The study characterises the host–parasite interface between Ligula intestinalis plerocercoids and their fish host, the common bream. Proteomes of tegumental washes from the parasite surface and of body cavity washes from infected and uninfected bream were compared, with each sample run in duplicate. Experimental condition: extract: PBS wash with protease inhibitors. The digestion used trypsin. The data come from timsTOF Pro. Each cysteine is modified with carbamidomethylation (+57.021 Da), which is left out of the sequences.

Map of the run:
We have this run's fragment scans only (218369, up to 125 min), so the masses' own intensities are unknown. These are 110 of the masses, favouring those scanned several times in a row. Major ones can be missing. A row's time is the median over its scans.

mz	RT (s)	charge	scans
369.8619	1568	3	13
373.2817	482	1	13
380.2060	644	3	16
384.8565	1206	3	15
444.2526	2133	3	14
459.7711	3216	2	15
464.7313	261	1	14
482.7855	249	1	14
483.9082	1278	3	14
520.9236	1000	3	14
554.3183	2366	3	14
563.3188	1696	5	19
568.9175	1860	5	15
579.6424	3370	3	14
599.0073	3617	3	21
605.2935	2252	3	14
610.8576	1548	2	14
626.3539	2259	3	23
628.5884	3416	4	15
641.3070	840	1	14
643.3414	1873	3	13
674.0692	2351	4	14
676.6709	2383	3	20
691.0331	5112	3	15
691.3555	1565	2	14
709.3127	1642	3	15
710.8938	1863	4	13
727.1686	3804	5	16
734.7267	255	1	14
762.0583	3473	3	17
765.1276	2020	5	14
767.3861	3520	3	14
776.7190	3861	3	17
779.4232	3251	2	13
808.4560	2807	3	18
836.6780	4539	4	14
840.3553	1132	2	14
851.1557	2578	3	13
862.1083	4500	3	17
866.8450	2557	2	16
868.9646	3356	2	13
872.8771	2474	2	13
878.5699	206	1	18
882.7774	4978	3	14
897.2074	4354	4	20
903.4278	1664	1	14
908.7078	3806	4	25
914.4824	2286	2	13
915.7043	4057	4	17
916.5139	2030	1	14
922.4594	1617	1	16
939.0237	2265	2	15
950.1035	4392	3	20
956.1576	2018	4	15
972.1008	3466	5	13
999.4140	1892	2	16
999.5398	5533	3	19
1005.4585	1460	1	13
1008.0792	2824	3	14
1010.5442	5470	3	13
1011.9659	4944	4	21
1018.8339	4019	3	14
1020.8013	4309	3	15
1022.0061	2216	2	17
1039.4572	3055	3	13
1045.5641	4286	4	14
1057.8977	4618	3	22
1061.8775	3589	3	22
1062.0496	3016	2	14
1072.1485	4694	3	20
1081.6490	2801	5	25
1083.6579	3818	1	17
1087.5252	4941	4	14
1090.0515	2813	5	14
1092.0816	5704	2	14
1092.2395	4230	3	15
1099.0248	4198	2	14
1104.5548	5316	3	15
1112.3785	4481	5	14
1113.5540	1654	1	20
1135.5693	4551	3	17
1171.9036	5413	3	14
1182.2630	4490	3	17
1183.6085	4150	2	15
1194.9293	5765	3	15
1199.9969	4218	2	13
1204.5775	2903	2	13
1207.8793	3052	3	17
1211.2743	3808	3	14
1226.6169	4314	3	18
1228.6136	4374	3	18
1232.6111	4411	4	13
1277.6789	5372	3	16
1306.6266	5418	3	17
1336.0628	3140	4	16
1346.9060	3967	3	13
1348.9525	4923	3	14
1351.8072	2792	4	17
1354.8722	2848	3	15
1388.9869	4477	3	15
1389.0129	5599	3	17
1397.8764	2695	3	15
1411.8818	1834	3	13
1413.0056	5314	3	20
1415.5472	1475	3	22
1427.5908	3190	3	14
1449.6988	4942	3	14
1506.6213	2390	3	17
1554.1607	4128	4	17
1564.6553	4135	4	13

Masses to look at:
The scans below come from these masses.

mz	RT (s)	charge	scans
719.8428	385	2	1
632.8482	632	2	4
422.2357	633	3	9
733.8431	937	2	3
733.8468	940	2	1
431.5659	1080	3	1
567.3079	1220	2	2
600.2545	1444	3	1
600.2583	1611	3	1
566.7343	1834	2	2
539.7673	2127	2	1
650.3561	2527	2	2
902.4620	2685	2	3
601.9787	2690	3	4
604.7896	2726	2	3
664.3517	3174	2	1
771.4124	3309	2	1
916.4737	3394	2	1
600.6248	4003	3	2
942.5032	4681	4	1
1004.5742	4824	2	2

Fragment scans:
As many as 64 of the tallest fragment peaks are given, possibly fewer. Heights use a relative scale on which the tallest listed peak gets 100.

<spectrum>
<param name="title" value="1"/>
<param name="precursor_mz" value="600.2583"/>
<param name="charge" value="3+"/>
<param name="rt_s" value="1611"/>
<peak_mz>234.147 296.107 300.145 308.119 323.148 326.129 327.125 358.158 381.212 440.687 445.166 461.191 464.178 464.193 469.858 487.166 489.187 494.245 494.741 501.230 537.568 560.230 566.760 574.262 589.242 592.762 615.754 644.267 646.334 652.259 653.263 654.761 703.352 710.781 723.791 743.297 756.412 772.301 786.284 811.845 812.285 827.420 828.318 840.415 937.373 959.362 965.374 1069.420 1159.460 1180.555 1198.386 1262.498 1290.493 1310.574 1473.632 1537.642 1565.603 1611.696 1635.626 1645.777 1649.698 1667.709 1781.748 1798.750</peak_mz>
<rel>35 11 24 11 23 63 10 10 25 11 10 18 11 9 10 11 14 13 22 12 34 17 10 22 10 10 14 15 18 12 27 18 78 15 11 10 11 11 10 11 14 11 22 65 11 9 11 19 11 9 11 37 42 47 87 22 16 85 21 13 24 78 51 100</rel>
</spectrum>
Assignment: MGHYYCFHGHQFSK
Assignment confidence: firm
Labelled peaks: 234.147 is y2+, 381.212 is y3+, 646.334 is y5+, 703.352 is y6+, 840.415 is y7+, 494.245 is y8++, 574.262 is y9++, 1310.574 is y10+, 1473.632 is y11+, 537.568 is y12+++, 1667.709 is y13+, 326.129 is b3+, 489.187 is b4+, 652.259 is b5+, 812.285 is b6+, 959.362 is b7+, 1290.493 is b10+, 1565.603 is b12+, 1649.698 is y13-H2O+, 308.119 is b3-H2O+, 1635.626 is b13-NH3+, 1262.498 is a10+, 1798.750 is precursor+, 323.148 is int. GHQ, 445.166 is int. CFH, 464.193 is int. HYY, 487.166 is int. YYC

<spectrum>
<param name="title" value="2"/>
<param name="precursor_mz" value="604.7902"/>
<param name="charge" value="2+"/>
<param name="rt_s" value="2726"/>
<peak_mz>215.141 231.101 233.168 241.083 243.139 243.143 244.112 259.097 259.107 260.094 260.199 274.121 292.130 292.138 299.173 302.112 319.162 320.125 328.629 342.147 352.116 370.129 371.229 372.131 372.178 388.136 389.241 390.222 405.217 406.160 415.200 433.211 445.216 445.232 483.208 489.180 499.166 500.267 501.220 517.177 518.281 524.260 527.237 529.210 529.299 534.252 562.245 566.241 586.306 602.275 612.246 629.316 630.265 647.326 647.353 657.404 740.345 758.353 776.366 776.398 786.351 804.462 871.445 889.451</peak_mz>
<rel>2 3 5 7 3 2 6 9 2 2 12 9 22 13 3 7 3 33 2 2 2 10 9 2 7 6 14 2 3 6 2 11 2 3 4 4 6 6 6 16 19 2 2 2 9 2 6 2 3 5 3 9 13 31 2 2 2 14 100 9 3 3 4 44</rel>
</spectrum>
Assignment: [Formyl]-SGFIEEEELK
Assignment confidence: good
Labelled peaks: 260.199 is y2+, 389.241 is y3+, 518.281 is y4+, 647.326 is y5+, 776.366 is y6+, 889.451 is y7+, 445.232 is y7++, 320.125 is b3+, 433.211 is b4+, 562.245 is b5+, 371.229 is y3-H2O+, 500.267 is y4-H2O+, 629.316 is y5-H2O+, 758.353 is y6-H2O+, 871.445 is y7-H2O+, 302.112 is b3-H2O+, 415.200 is b4-H2O+, 292.130 is a3+, 405.217 is a4+, 372.178 is int. IEE, 388.136 is int. EEE, 501.220 is int. IEEE, 517.177 is int. EEEE

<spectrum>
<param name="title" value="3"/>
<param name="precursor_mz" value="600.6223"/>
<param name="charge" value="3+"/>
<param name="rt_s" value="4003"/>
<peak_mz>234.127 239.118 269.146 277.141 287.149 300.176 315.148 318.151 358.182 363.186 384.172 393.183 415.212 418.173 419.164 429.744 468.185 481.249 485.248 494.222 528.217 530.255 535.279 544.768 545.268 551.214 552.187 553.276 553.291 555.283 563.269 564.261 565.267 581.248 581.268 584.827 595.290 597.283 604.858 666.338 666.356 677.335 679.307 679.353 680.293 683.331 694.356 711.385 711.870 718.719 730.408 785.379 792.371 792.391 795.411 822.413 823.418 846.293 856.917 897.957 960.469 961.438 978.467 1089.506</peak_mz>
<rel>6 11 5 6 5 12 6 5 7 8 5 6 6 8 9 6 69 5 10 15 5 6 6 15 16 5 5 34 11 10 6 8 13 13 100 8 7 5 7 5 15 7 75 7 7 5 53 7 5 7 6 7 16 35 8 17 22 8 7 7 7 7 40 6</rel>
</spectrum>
Assignment: HTDNIIQWLNAMTDK
Assignment confidence: firm
Labelled peaks: 363.186 is y3+, 494.222 is y4+, 565.267 is y5+, 679.307 is y6+, 792.391 is y7+, 978.467 is y8+, 239.118 is b2+, 468.185 is b4+, 581.268 is b5+, 694.356 is b6+, 822.413 is b7+, 960.469 is y8-H2O+, 961.438 is y8-NH3+, 1089.506 is y9-NH3+, 544.768 is y9-H2O++, 677.335 is b6-NH3+, 553.276 is a5+, 666.356 is a6+, 287.149 is int. QW-CO, 315.148 is int. QW, 418.173 is int. NAMT, 485.248 is int. WLNA, 545.268 is y9-H2O++ M+1

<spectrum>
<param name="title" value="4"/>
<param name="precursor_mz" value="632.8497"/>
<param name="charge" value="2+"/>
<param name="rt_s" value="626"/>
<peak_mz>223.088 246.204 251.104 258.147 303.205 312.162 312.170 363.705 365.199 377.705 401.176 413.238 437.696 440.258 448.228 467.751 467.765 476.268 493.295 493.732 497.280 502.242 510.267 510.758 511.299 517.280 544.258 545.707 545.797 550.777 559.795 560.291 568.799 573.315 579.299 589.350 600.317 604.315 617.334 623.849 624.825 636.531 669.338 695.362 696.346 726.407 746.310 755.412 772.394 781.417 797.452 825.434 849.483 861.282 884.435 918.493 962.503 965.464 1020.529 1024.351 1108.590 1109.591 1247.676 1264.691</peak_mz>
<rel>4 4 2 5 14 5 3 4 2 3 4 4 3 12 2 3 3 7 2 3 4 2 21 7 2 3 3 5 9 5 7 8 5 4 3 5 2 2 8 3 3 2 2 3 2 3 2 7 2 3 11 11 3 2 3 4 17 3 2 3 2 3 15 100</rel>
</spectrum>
Assignment: RPYSIHAHGVK
Assignment confidence: firm
Labelled peaks: 303.205 is y3+, 440.258 is y4+, 511.299 is y5+, 1108.590 is y10+, 617.334 is b5+, 377.705 is b6++, 825.434 is b7+, 962.503 is b8+, 510.267 is b9++, 559.795 is b10++, 545.797 is y10-H2O++, 600.317 is b5-NH3+, 589.350 is a5+, 623.849 is precursor-H2O++, 1264.691 is precursor+, 669.338 is int. PYSIHA

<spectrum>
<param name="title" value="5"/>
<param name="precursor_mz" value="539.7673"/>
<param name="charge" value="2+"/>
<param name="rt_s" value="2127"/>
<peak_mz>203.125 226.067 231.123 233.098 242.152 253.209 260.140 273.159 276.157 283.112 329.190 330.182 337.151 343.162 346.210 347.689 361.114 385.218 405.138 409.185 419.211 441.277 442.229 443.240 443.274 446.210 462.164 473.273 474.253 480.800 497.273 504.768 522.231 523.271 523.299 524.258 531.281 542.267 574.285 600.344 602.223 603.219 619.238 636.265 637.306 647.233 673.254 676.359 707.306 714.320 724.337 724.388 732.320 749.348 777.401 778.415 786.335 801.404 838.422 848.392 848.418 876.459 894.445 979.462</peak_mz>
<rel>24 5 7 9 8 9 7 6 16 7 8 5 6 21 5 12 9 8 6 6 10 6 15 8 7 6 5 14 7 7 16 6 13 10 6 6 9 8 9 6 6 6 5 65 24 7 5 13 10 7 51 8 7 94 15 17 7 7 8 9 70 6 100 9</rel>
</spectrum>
Assignment: VMVLNDMEK
Assignment confidence: firm
Labelled peaks: 276.157 is y2+, 522.231 is y4+, 636.265 is y5+, 749.348 is y6+, 848.418 is y7+, 979.462 is y8+, 330.182 is b3+, 443.274 is b4+, 619.238 is y5-NH3+, 732.320 is y6-NH3+, 343.162 is int. LND, 442.229 is int. VLND

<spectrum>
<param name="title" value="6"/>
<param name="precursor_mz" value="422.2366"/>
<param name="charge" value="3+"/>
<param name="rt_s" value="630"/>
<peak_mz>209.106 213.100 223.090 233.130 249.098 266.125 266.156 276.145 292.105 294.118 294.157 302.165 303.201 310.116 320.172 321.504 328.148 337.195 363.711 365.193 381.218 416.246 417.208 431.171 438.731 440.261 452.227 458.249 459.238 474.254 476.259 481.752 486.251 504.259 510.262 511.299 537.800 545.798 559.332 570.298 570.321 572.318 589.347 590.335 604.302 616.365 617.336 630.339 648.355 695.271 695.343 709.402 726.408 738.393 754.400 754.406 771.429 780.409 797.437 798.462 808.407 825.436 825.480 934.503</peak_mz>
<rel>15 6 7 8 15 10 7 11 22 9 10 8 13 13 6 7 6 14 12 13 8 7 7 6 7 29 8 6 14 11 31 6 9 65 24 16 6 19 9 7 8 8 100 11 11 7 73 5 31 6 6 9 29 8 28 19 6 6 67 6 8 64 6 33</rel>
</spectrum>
Same neutral mass as scan 4, in a different charge state and at about the same time. Recurring here: that scan's b5+, b7+, b9++, y3+, y4+ and y5+.
Assignment: RPYSIHAHGVK
Assignment confidence: firm
Labelled peaks: 303.201 is y3+, 440.261 is y4+, 511.299 is y5+, 648.355 is y6+, 504.259 is b4+, 617.336 is b5+, 754.400 is b6+, 825.436 is b7+, 481.752 is b8++, 510.262 is b9++, 545.798 is y10-H2O++, 486.251 is b4-H2O+, 808.407 is b7-NH3+, 476.259 is a4+, 589.347 is a5+, 726.408 is a6+, 797.437 is a7+, 266.125 is int. AHG, 294.157 is int. HGV, 365.193 is int. AHGV

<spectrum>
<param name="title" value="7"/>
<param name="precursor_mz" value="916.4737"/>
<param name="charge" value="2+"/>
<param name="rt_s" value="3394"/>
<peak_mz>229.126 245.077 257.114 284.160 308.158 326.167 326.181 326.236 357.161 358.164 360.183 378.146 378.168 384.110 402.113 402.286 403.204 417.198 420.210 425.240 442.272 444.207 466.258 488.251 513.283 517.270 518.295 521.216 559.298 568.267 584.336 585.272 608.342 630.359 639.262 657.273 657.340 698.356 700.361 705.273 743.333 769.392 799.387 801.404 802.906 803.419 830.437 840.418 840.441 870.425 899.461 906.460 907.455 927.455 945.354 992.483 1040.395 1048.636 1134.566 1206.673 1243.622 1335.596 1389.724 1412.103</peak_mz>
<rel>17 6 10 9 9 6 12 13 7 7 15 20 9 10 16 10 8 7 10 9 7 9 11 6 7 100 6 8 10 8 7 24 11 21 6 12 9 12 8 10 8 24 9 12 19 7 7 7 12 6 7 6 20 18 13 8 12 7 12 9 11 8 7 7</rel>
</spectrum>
Assignment: [Formyl]-ISPVCLAASSTSIPSGTR
Assignment confidence: good
Labelled peaks: 420.210 is y4+, 517.270 is y5+, 630.359 is y6+, 992.483 is y10+, 1134.566 is y12+, 326.167 is b3+, 425.240 is b4+, 585.272 is b5+, 698.356 is b6+, 769.392 is b7+, 840.418 is b8+, 927.455 is b9+, 700.361 is y7-NH3+, 801.404 is y8-NH3+, 308.158 is b3-H2O+, 899.461 is a9+, 907.455 is precursor-H2O++, 284.160 is int. SPV

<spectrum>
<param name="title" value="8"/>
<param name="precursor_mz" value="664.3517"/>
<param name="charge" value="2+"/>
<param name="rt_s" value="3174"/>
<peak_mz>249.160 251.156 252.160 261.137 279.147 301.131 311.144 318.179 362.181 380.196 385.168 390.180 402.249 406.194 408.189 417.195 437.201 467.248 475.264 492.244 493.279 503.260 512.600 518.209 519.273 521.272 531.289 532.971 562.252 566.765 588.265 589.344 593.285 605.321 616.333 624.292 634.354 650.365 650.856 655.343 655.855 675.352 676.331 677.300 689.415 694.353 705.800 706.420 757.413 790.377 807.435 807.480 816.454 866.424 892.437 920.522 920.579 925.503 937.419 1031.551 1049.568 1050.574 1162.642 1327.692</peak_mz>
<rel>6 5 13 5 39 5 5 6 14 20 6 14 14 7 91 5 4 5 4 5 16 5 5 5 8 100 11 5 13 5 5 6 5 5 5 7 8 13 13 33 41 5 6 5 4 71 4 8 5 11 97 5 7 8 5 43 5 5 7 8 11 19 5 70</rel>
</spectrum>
Assignment: [Formyl]-HLEIIYEINR
Assignment confidence: fair
Labelled peaks: 402.249 is y3+, 531.289 is y4+, 694.353 is y5+, 807.435 is y6+, 920.522 is y7+, 1049.568 is y8+, 1162.642 is y9+, 279.147 is b2+, 408.189 is b3+, 521.272 is b4+, 634.354 is b5+, 1031.551 is y8-H2O+, 261.137 is b2-H2O+, 390.180 is b3-H2O+, 503.260 is b4-H2O+, 380.196 is a3+, 493.279 is a4+, 655.343 is precursor-H2O++

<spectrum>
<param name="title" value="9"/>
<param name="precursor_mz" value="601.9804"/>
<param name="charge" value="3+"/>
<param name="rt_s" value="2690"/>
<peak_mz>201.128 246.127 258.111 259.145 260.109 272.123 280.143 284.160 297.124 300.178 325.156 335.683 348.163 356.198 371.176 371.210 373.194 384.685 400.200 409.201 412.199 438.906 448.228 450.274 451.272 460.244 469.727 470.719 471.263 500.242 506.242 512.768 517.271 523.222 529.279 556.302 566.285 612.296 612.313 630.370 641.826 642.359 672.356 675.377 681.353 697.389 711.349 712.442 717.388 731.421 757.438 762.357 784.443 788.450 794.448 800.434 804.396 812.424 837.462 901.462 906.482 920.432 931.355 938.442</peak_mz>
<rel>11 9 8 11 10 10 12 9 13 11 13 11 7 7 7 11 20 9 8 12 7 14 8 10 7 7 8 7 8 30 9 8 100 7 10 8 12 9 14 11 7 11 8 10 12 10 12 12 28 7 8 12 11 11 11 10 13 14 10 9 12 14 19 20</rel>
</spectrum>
Compared with scan 7, this peptide measures about 28.01 Da lighter. The peaks in common include scan 7's y5+ and y6+. Moved by the same mass: scan 7's b8+ to 812.424.
Assignment: ISPVCLAASSTSIPSGTR
Assignment confidence: tentative
Labelled peaks: 517.271 is y5+, 259.145 is y5++, 630.370 is y6+, 717.388 is y7+, 812.424 is b8+, 500.242 is y5-NH3+, 800.434 is y8-H2O+, 284.160 is int. SPV, 612.313 is int. PVCLAA

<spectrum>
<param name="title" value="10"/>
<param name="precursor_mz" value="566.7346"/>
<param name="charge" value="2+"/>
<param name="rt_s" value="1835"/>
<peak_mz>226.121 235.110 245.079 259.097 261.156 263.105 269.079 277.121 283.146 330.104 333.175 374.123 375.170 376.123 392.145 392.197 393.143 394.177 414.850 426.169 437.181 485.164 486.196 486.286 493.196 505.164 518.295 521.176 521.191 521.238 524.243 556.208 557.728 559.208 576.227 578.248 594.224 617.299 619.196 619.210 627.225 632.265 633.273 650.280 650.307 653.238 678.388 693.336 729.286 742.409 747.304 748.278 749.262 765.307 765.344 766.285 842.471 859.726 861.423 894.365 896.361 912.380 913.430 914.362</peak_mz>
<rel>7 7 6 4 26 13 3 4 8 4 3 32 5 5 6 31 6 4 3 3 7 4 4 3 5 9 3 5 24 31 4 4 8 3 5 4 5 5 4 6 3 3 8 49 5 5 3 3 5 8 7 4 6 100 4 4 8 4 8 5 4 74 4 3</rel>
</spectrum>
Assignment: GYFDEEMNK
Assignment confidence: firm
Labelled peaks: 261.156 is y2+, 392.197 is y3+, 521.238 is y4+, 650.280 is y5+, 765.307 is y6+, 912.380 is y7+, 375.170 is y3-NH3+, 632.265 is y5-H2O+, 747.304 is y6-H2O+, 748.278 is y6-NH3+, 894.365 is y7-H2O+, 594.224 is b5-H2O+, 557.728 is precursor-H2O++, 263.105 is int. FD, 392.145 is int. FDE, 426.169 is int. YFD, 521.191 is int. FDEE

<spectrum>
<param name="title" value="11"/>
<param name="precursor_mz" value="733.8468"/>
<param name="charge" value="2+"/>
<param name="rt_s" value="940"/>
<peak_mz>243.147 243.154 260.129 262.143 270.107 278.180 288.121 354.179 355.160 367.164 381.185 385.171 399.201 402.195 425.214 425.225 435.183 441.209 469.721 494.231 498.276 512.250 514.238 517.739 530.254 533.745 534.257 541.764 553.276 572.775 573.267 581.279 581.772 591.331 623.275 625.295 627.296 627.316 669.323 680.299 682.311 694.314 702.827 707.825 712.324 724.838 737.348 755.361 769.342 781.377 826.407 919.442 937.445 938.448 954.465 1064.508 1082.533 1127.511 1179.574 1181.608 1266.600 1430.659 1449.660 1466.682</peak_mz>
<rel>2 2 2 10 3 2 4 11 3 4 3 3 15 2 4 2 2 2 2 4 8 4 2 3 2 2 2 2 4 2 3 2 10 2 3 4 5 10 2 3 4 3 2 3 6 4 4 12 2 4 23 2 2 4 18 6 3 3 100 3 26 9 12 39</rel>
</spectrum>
Assignment: [Formyl]-TASPQQAQEVHDK
Assignment confidence: good
Labelled peaks: 262.143 is y2+, 399.201 is y3+, 498.276 is y4+, 627.316 is y5+, 755.361 is y6+, 826.407 is y7+, 954.465 is y8+, 1082.533 is y9+, 541.764 is y9++, 1179.574 is y10+, 1266.600 is y11+, 669.323 is y12++, 288.121 is b3+, 385.171 is b4+, 712.324 is b7+, 381.185 is y3-H2O+, 737.348 is y6-H2O+, 937.445 is y8-NH3+, 1064.508 is y9-H2O+, 581.279 is y10-H2O++, 581.772 is y10-NH3++, 625.295 is y11-NH3++, 270.107 is b3-H2O+, 367.164 is b4-H2O+, 623.275 is b6-H2O+, 694.314 is b7-H2O+, 260.129 is a3+, 724.838 is precursor-H2O++, 1466.682 is precursor+, 354.179 is int. PQQ, 425.214 is int. PQQA, 441.209 is int. SPQQ, 553.276 is int. PQQAQ

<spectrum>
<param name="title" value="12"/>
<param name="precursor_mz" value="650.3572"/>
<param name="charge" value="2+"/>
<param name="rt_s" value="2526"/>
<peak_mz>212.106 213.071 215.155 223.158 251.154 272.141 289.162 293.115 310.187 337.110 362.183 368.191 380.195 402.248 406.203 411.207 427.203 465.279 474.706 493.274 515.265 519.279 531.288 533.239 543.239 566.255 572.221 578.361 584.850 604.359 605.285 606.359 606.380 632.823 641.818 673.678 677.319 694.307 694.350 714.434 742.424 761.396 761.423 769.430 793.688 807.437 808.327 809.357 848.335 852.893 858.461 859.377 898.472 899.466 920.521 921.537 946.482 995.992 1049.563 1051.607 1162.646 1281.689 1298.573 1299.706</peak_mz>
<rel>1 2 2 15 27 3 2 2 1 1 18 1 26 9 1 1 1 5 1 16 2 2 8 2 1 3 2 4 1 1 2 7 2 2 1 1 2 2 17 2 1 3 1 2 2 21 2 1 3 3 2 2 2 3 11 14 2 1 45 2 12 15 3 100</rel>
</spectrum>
Assignment: HLEIIYEINR
Assignment confidence: firm
Labelled peaks: 289.162 is y2+, 402.248 is y3+, 531.288 is y4+, 694.350 is y5+, 807.437 is y6+, 920.521 is y7+, 1049.563 is y8+, 1162.646 is y9+, 251.154 is b2+, 380.195 is b3+, 493.274 is b4+, 606.359 is b5+, 769.430 is b6+, 898.472 is b7+, 677.319 is y5-NH3+, 362.183 is b3-H2O+, 223.158 is a2+, 465.279 is a4+, 1299.706 is precursor+, 293.115 is int. YE, 519.279 is int. EIIY

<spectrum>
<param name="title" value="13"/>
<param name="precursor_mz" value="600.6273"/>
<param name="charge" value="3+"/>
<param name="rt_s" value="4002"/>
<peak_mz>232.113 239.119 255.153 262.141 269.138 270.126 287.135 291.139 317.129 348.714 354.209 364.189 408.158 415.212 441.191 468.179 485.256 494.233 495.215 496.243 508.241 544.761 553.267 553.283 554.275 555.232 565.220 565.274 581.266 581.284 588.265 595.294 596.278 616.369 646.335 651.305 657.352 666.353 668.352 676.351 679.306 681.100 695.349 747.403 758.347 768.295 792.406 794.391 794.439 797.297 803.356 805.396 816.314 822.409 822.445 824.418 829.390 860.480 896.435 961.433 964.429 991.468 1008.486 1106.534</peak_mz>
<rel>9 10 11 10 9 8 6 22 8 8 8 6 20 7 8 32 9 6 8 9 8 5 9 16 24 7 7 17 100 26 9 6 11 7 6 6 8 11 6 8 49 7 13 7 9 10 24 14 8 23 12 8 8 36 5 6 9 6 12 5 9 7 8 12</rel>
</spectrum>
The same precursor as scan 3 and at about the same time. The peaks in common include scan 3's b4+, b5+, b7+, y4+, y5+, y6+ and y7+.
Assignment: HTDNIIQWLNAMTDK
Assignment confidence: firm
Labelled peaks: 262.141 is y2+, 494.233 is y4+, 565.274 is y5+, 679.306 is y6+, 792.406 is y7+, 1106.534 is y9+, 468.179 is b4+, 581.266 is b5+, 291.139 is b5++, 822.409 is b7+, 1008.486 is b8+, 961.433 is y8-NH3+, 544.761 is y9-H2O++, 676.351 is b6-H2O+, 805.396 is b7-NH3+, 991.468 is b8-NH3+, 496.243 is b8-NH3++, 317.129 is int. NAM, 485.256 is int. WLNA

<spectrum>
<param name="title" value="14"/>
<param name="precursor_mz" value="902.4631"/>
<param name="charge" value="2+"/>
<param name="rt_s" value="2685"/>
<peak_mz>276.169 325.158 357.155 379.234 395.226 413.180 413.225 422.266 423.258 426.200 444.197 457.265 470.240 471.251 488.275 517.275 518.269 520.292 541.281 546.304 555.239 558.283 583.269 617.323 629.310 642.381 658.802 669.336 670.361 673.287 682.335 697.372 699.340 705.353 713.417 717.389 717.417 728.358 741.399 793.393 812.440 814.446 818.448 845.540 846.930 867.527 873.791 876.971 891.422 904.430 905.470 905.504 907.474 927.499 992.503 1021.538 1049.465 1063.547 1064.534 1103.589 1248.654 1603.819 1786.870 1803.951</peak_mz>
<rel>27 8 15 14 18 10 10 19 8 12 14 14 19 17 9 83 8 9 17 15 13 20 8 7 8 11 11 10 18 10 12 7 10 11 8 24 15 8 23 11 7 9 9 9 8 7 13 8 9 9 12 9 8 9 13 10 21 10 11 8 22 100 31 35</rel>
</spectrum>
Assignment: ISPVCLAASSTSIPSGTR
Assignment confidence: firm
Labelled peaks: 276.169 is y2+, 517.275 is y5+, 717.389 is y7+, 818.448 is y8+, 905.470 is y9+, 992.503 is y10+, 1063.547 is y11+, 1603.819 is y16+, 670.361 is b6+, 741.399 is b7+, 812.440 is b8+, 379.234 is b4-H2O+, 541.281 is int. PVCLA

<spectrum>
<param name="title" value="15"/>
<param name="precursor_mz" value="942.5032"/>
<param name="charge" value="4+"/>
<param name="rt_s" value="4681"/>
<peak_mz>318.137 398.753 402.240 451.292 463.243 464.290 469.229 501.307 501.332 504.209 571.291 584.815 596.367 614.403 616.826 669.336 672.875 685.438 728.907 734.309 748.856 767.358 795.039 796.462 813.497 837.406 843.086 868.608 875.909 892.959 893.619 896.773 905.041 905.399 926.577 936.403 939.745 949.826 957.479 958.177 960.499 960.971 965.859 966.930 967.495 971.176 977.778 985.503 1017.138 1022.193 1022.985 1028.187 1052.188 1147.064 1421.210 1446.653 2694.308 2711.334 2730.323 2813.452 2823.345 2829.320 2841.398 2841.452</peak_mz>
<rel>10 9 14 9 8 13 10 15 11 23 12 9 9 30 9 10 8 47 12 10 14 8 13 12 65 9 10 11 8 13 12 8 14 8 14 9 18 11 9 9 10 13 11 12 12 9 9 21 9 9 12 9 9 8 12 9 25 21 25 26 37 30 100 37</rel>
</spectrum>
Assignment: KSQIQEYIDYNGGPGVQHIALNTSNIIQAIVNLR
Assignment confidence: tentative
Labelled peaks: 402.240 is y3+, 501.307 is y4+, 614.403 is y5+, 685.438 is y6+, 813.497 is y7+, 926.577 is y8+, 748.856 is b13++, 843.086 is b23+++, 2841.398 is b26+, 1421.210 is b26++, 985.503 is b27+++, 1028.187 is b28+++, 796.462 is y7-NH3+, 2711.334 is b25-NH3+

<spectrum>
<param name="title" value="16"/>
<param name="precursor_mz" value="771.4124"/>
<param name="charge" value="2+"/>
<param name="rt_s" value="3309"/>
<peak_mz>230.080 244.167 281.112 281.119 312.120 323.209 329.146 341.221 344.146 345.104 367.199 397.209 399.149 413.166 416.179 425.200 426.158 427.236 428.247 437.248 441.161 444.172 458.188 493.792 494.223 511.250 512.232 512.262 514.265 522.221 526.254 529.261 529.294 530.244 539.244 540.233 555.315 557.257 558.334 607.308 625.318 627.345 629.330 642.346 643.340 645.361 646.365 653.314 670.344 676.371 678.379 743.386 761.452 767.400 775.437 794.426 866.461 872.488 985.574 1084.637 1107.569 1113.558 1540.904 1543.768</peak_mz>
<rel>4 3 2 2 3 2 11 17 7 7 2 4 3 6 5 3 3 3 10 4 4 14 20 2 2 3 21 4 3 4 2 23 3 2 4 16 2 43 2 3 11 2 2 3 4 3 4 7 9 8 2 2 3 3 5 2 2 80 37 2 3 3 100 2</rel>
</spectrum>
Assignment: EQADILPRLEETK
Assignment confidence: fair
Labelled peaks: 775.437 is y6+, 872.488 is y7+, 985.574 is y8+, 329.146 is b3+, 444.172 is b4+, 557.257 is b5+, 670.344 is b6+, 767.400 is b7+, 312.120 is b3-NH3+, 426.158 is b4-H2O+, 539.244 is b5-H2O+, 540.233 is b5-NH3+, 653.314 is b6-NH3+, 416.179 is a4+, 529.261 is a5+, 642.346 is a6+

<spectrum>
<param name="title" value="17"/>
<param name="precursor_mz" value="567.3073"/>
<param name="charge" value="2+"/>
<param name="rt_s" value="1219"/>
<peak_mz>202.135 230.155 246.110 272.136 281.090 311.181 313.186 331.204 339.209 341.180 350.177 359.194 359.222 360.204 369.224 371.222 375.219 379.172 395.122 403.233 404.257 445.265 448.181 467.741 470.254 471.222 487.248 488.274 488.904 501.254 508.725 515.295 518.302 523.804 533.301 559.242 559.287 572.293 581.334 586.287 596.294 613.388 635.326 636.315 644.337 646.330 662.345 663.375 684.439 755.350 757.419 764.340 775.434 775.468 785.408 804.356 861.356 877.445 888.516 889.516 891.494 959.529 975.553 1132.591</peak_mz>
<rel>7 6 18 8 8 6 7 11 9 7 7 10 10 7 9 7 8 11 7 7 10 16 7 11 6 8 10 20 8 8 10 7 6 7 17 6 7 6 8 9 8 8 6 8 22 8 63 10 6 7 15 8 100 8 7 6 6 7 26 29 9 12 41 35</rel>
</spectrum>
Assignment: SASLIEETKR
Assignment confidence: firm
Labelled peaks: 404.257 is y3+, 533.301 is y4+, 662.345 is y5+, 775.434 is y6+, 888.516 is y7+, 975.553 is y8+, 488.274 is y8++, 523.804 is y9++, 246.110 is b3+, 359.194 is b4+, 515.295 is y4-H2O+, 644.337 is y5-H2O+, 757.419 is y6-H2O+, 341.180 is b4-H2O+

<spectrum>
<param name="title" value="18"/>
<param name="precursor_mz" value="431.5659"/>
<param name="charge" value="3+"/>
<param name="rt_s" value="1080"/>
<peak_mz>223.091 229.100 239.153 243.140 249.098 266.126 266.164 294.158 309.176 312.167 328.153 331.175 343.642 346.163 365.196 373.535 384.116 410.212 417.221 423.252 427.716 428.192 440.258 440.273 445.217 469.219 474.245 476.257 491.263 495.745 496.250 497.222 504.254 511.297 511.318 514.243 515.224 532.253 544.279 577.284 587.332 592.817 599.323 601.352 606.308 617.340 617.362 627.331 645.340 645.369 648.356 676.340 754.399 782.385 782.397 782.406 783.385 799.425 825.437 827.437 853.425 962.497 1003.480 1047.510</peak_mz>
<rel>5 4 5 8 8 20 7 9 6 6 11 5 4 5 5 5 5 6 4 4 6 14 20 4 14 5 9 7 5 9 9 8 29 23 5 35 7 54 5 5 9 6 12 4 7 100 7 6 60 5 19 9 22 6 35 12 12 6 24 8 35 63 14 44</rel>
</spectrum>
Relative to scan 6, the neutral mass is about 27.99 Da heavier. Recurring here: scan 6's y4+, y5+ and y6+. Shifted by that mass, divided by the ion's charge: scan 6's b4+ to 532.253, b6+ to 782.397, b7+ to 853.425, b8++ to 495.745.
Assignment: [Formyl]-RPYSIHAHGVK
Assignment confidence: good
Labelled peaks: 440.258 is y4+, 511.297 is y5+, 648.356 is y6+, 445.217 is b3+, 532.253 is b4+, 645.340 is b5+, 782.397 is b6+, 853.425 is b7+, 495.745 is b8++, 1047.510 is b9+, 428.192 is b3-NH3+, 514.243 is b4-H2O+, 515.224 is b4-NH3+, 627.331 is b5-H2O+, 417.221 is a3+, 504.254 is a4+, 617.340 is a5+, 754.399 is a6+, 825.437 is a7+, 266.126 is int. AHG, 294.158 is int. HGV, 346.163 is int. HAH, 496.250 is b8++ M+1

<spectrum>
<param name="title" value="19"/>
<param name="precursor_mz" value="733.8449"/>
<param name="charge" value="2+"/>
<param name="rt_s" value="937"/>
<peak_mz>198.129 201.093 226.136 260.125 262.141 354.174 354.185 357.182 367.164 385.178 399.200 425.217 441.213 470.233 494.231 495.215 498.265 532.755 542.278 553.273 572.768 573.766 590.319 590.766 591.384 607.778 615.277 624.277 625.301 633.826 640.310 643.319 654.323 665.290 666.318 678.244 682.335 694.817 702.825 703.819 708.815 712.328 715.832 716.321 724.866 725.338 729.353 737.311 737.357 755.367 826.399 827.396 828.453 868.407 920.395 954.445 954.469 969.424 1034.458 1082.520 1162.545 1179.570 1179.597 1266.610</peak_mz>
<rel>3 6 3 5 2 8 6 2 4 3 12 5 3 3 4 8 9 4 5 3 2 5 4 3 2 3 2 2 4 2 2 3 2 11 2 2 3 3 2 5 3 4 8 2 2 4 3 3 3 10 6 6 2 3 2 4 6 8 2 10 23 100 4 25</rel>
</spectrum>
Same precursor as scan 11 and at about the same time. Recurring here: that scan's y3+, y4+, y6+, y7+, y8+, y9+, y10+ and y11+.
Assignment: [Formyl]-TASPQQAQEVHDK
Assignment confidence: good
Labelled peaks: 262.141 is y2+, 399.200 is y3+, 498.265 is y4+, 755.367 is y6+, 826.399 is y7+, 954.469 is y8+, 1082.520 is y9+, 1179.570 is y10+, 1266.610 is y11+, 385.178 is b4+, 712.328 is b7+, 969.424 is b9+, 737.357 is y6-H2O+, 532.755 is y9-H2O++, 1162.545 is y10-NH3+, 625.301 is y11-NH3++, 367.164 is b4-H2O+, 495.215 is b5-H2O+, 260.125 is a3+, 725.338 is precursor-NH3++, 425.217 is int. PQQA, 441.213 is int. SPQQ, 553.273 is int. PQQAQ, 827.396 is y7+ M+1

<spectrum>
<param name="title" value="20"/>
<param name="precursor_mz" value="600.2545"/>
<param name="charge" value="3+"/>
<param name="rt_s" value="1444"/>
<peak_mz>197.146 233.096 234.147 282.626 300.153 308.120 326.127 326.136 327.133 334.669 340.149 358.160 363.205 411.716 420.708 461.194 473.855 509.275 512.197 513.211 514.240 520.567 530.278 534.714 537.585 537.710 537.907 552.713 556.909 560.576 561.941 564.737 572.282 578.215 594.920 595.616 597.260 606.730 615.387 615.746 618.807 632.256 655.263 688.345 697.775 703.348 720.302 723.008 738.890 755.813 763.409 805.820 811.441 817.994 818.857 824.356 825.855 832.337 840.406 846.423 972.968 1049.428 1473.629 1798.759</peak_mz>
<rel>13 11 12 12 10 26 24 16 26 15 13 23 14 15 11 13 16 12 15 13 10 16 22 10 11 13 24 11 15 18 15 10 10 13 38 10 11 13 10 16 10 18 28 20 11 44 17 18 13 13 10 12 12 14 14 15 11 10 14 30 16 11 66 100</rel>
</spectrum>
The same precursor as scan 1, but 3 min earlier. Recurring here: that scan's b3+, y2+, y6+, y7+ and y11+.
Assignment: MGHYYCFHGHQFSK
Assignment confidence: fair
Labelled peaks: 234.147 is y2+, 509.275 is y4+, 703.348 is y6+, 840.406 is y7+, 420.708 is y7++, 1473.629 is y11+, 326.127 is b3+, 363.205 is y3-H2O+, 825.855 is y13-NH3++, 308.120 is b3-H2O+, 1798.759 is precursor+

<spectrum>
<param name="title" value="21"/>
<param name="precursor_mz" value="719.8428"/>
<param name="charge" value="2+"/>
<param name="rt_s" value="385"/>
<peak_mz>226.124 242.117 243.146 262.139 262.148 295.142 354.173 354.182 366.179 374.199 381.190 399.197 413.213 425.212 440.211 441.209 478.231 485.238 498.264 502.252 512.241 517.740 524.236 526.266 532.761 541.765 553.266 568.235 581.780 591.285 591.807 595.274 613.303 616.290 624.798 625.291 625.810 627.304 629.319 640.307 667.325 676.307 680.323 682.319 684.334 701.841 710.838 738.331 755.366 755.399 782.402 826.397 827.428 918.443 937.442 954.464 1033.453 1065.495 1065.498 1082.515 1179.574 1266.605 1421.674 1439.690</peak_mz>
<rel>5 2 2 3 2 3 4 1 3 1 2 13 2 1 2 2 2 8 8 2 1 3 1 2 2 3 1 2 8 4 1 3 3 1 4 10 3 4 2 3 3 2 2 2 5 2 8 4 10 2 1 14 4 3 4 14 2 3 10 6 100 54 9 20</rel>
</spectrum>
Relative to scan 19, the neutral mass is about 28.00 Da lighter. Recurring here: scan 19's y3+, y4+, y6+, y7+, y8+, y9+, y10+ and y11+. Moved by the same mass: that scan's b7+ to 684.334.
Assignment: TASPQQAQEVHDK
Assignment confidence: firm
Labelled peaks: 262.139 is y2+, 399.197 is y3+, 498.264 is y4+, 627.304 is y5+, 755.366 is y6+, 826.397 is y7+, 954.464 is y8+, 1082.515 is y9+, 541.765 is y9++, 1179.574 is y10+, 1266.605 is y11+, 485.238 is b5+, 613.303 is b6+, 684.334 is b7+, 381.190 is y3-H2O+, 738.331 is y6-NH3+, 937.442 is y8-NH3+, 1065.495 is y9-NH3+, 532.761 is y9-H2O++, 581.780 is y10-NH3++, 624.798 is y11-H2O++, 625.291 is y11-NH3++, 242.117 is b3-H2O+, 595.274 is b6-H2O+, 710.838 is precursor-H2O++, 354.173 is int. PQQ, 366.179 is int. EVH, 425.212 is int. PQQA, 441.209 is int. SPQQ

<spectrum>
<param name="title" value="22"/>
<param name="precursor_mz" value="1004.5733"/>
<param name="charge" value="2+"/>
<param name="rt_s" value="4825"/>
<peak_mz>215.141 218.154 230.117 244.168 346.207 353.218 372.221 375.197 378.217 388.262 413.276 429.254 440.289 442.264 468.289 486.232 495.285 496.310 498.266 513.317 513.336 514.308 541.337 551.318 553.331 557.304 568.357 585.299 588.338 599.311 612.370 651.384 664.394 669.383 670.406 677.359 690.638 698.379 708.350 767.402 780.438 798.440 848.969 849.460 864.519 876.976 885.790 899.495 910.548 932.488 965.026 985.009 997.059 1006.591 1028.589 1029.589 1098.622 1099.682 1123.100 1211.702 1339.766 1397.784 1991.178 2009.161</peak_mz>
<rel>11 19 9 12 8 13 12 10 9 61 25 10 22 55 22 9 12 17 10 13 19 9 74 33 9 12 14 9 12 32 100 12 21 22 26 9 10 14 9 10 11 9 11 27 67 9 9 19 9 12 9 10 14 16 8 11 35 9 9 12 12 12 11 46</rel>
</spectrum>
Assignment: VLVTGAAGQIAYSLLYGIAK
Assignment confidence: firm
Labelled peaks: 218.154 is y2+, 388.262 is y4+, 551.318 is y5+, 664.394 is y6+, 864.519 is y8+, 1098.622 is y10+, 1211.702 is y11+, 1339.766 is y12+, 798.440 is y16++, 848.969 is y17++, 413.276 is b4+, 541.337 is b6+, 612.370 is b7+, 669.383 is b8+, 910.548 is b10+, 651.384 is b8-H2O+, 780.438 is b9-NH3+

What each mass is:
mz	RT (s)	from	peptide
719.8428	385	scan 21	TASPQQAQEVHDK
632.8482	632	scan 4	RPYSIHAHGVK
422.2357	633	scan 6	RPYSIHAHGVK
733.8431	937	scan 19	[Formyl]-TASPQQAQEVHDK
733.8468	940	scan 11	[Formyl]-TASPQQAQEVHDK
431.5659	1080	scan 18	[Formyl]-RPYSIHAHGVK
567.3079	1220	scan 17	SASLIEETKR
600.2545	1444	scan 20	MGHYYCFHGHQFSK (uncertain)
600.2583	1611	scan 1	MGHYYCFHGHQFSK
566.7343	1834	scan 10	GYFDEEMNK
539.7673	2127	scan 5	VMVLNDMEK
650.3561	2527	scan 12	HLEIIYEINR
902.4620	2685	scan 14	ISPVCLAASSTSIPSGTR
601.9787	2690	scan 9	ISPVCLAASSTSIPSGTR (uncertain)
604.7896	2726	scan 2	[Formyl]-SGFIEEEELK
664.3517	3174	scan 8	[Formyl]-HLEIIYEINR (uncertain)
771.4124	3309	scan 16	EQADILPRLEETK (uncertain)
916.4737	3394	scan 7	[Formyl]-ISPVCLAASSTSIPSGTR
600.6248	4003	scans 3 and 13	HTDNIIQWLNAMTDK
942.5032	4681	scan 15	KSQIQEYIDYNGGPGVQHIALNTSNIIQAIVNLR (uncertain)
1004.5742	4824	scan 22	VLVTGAAGQIAYSLLYGIAK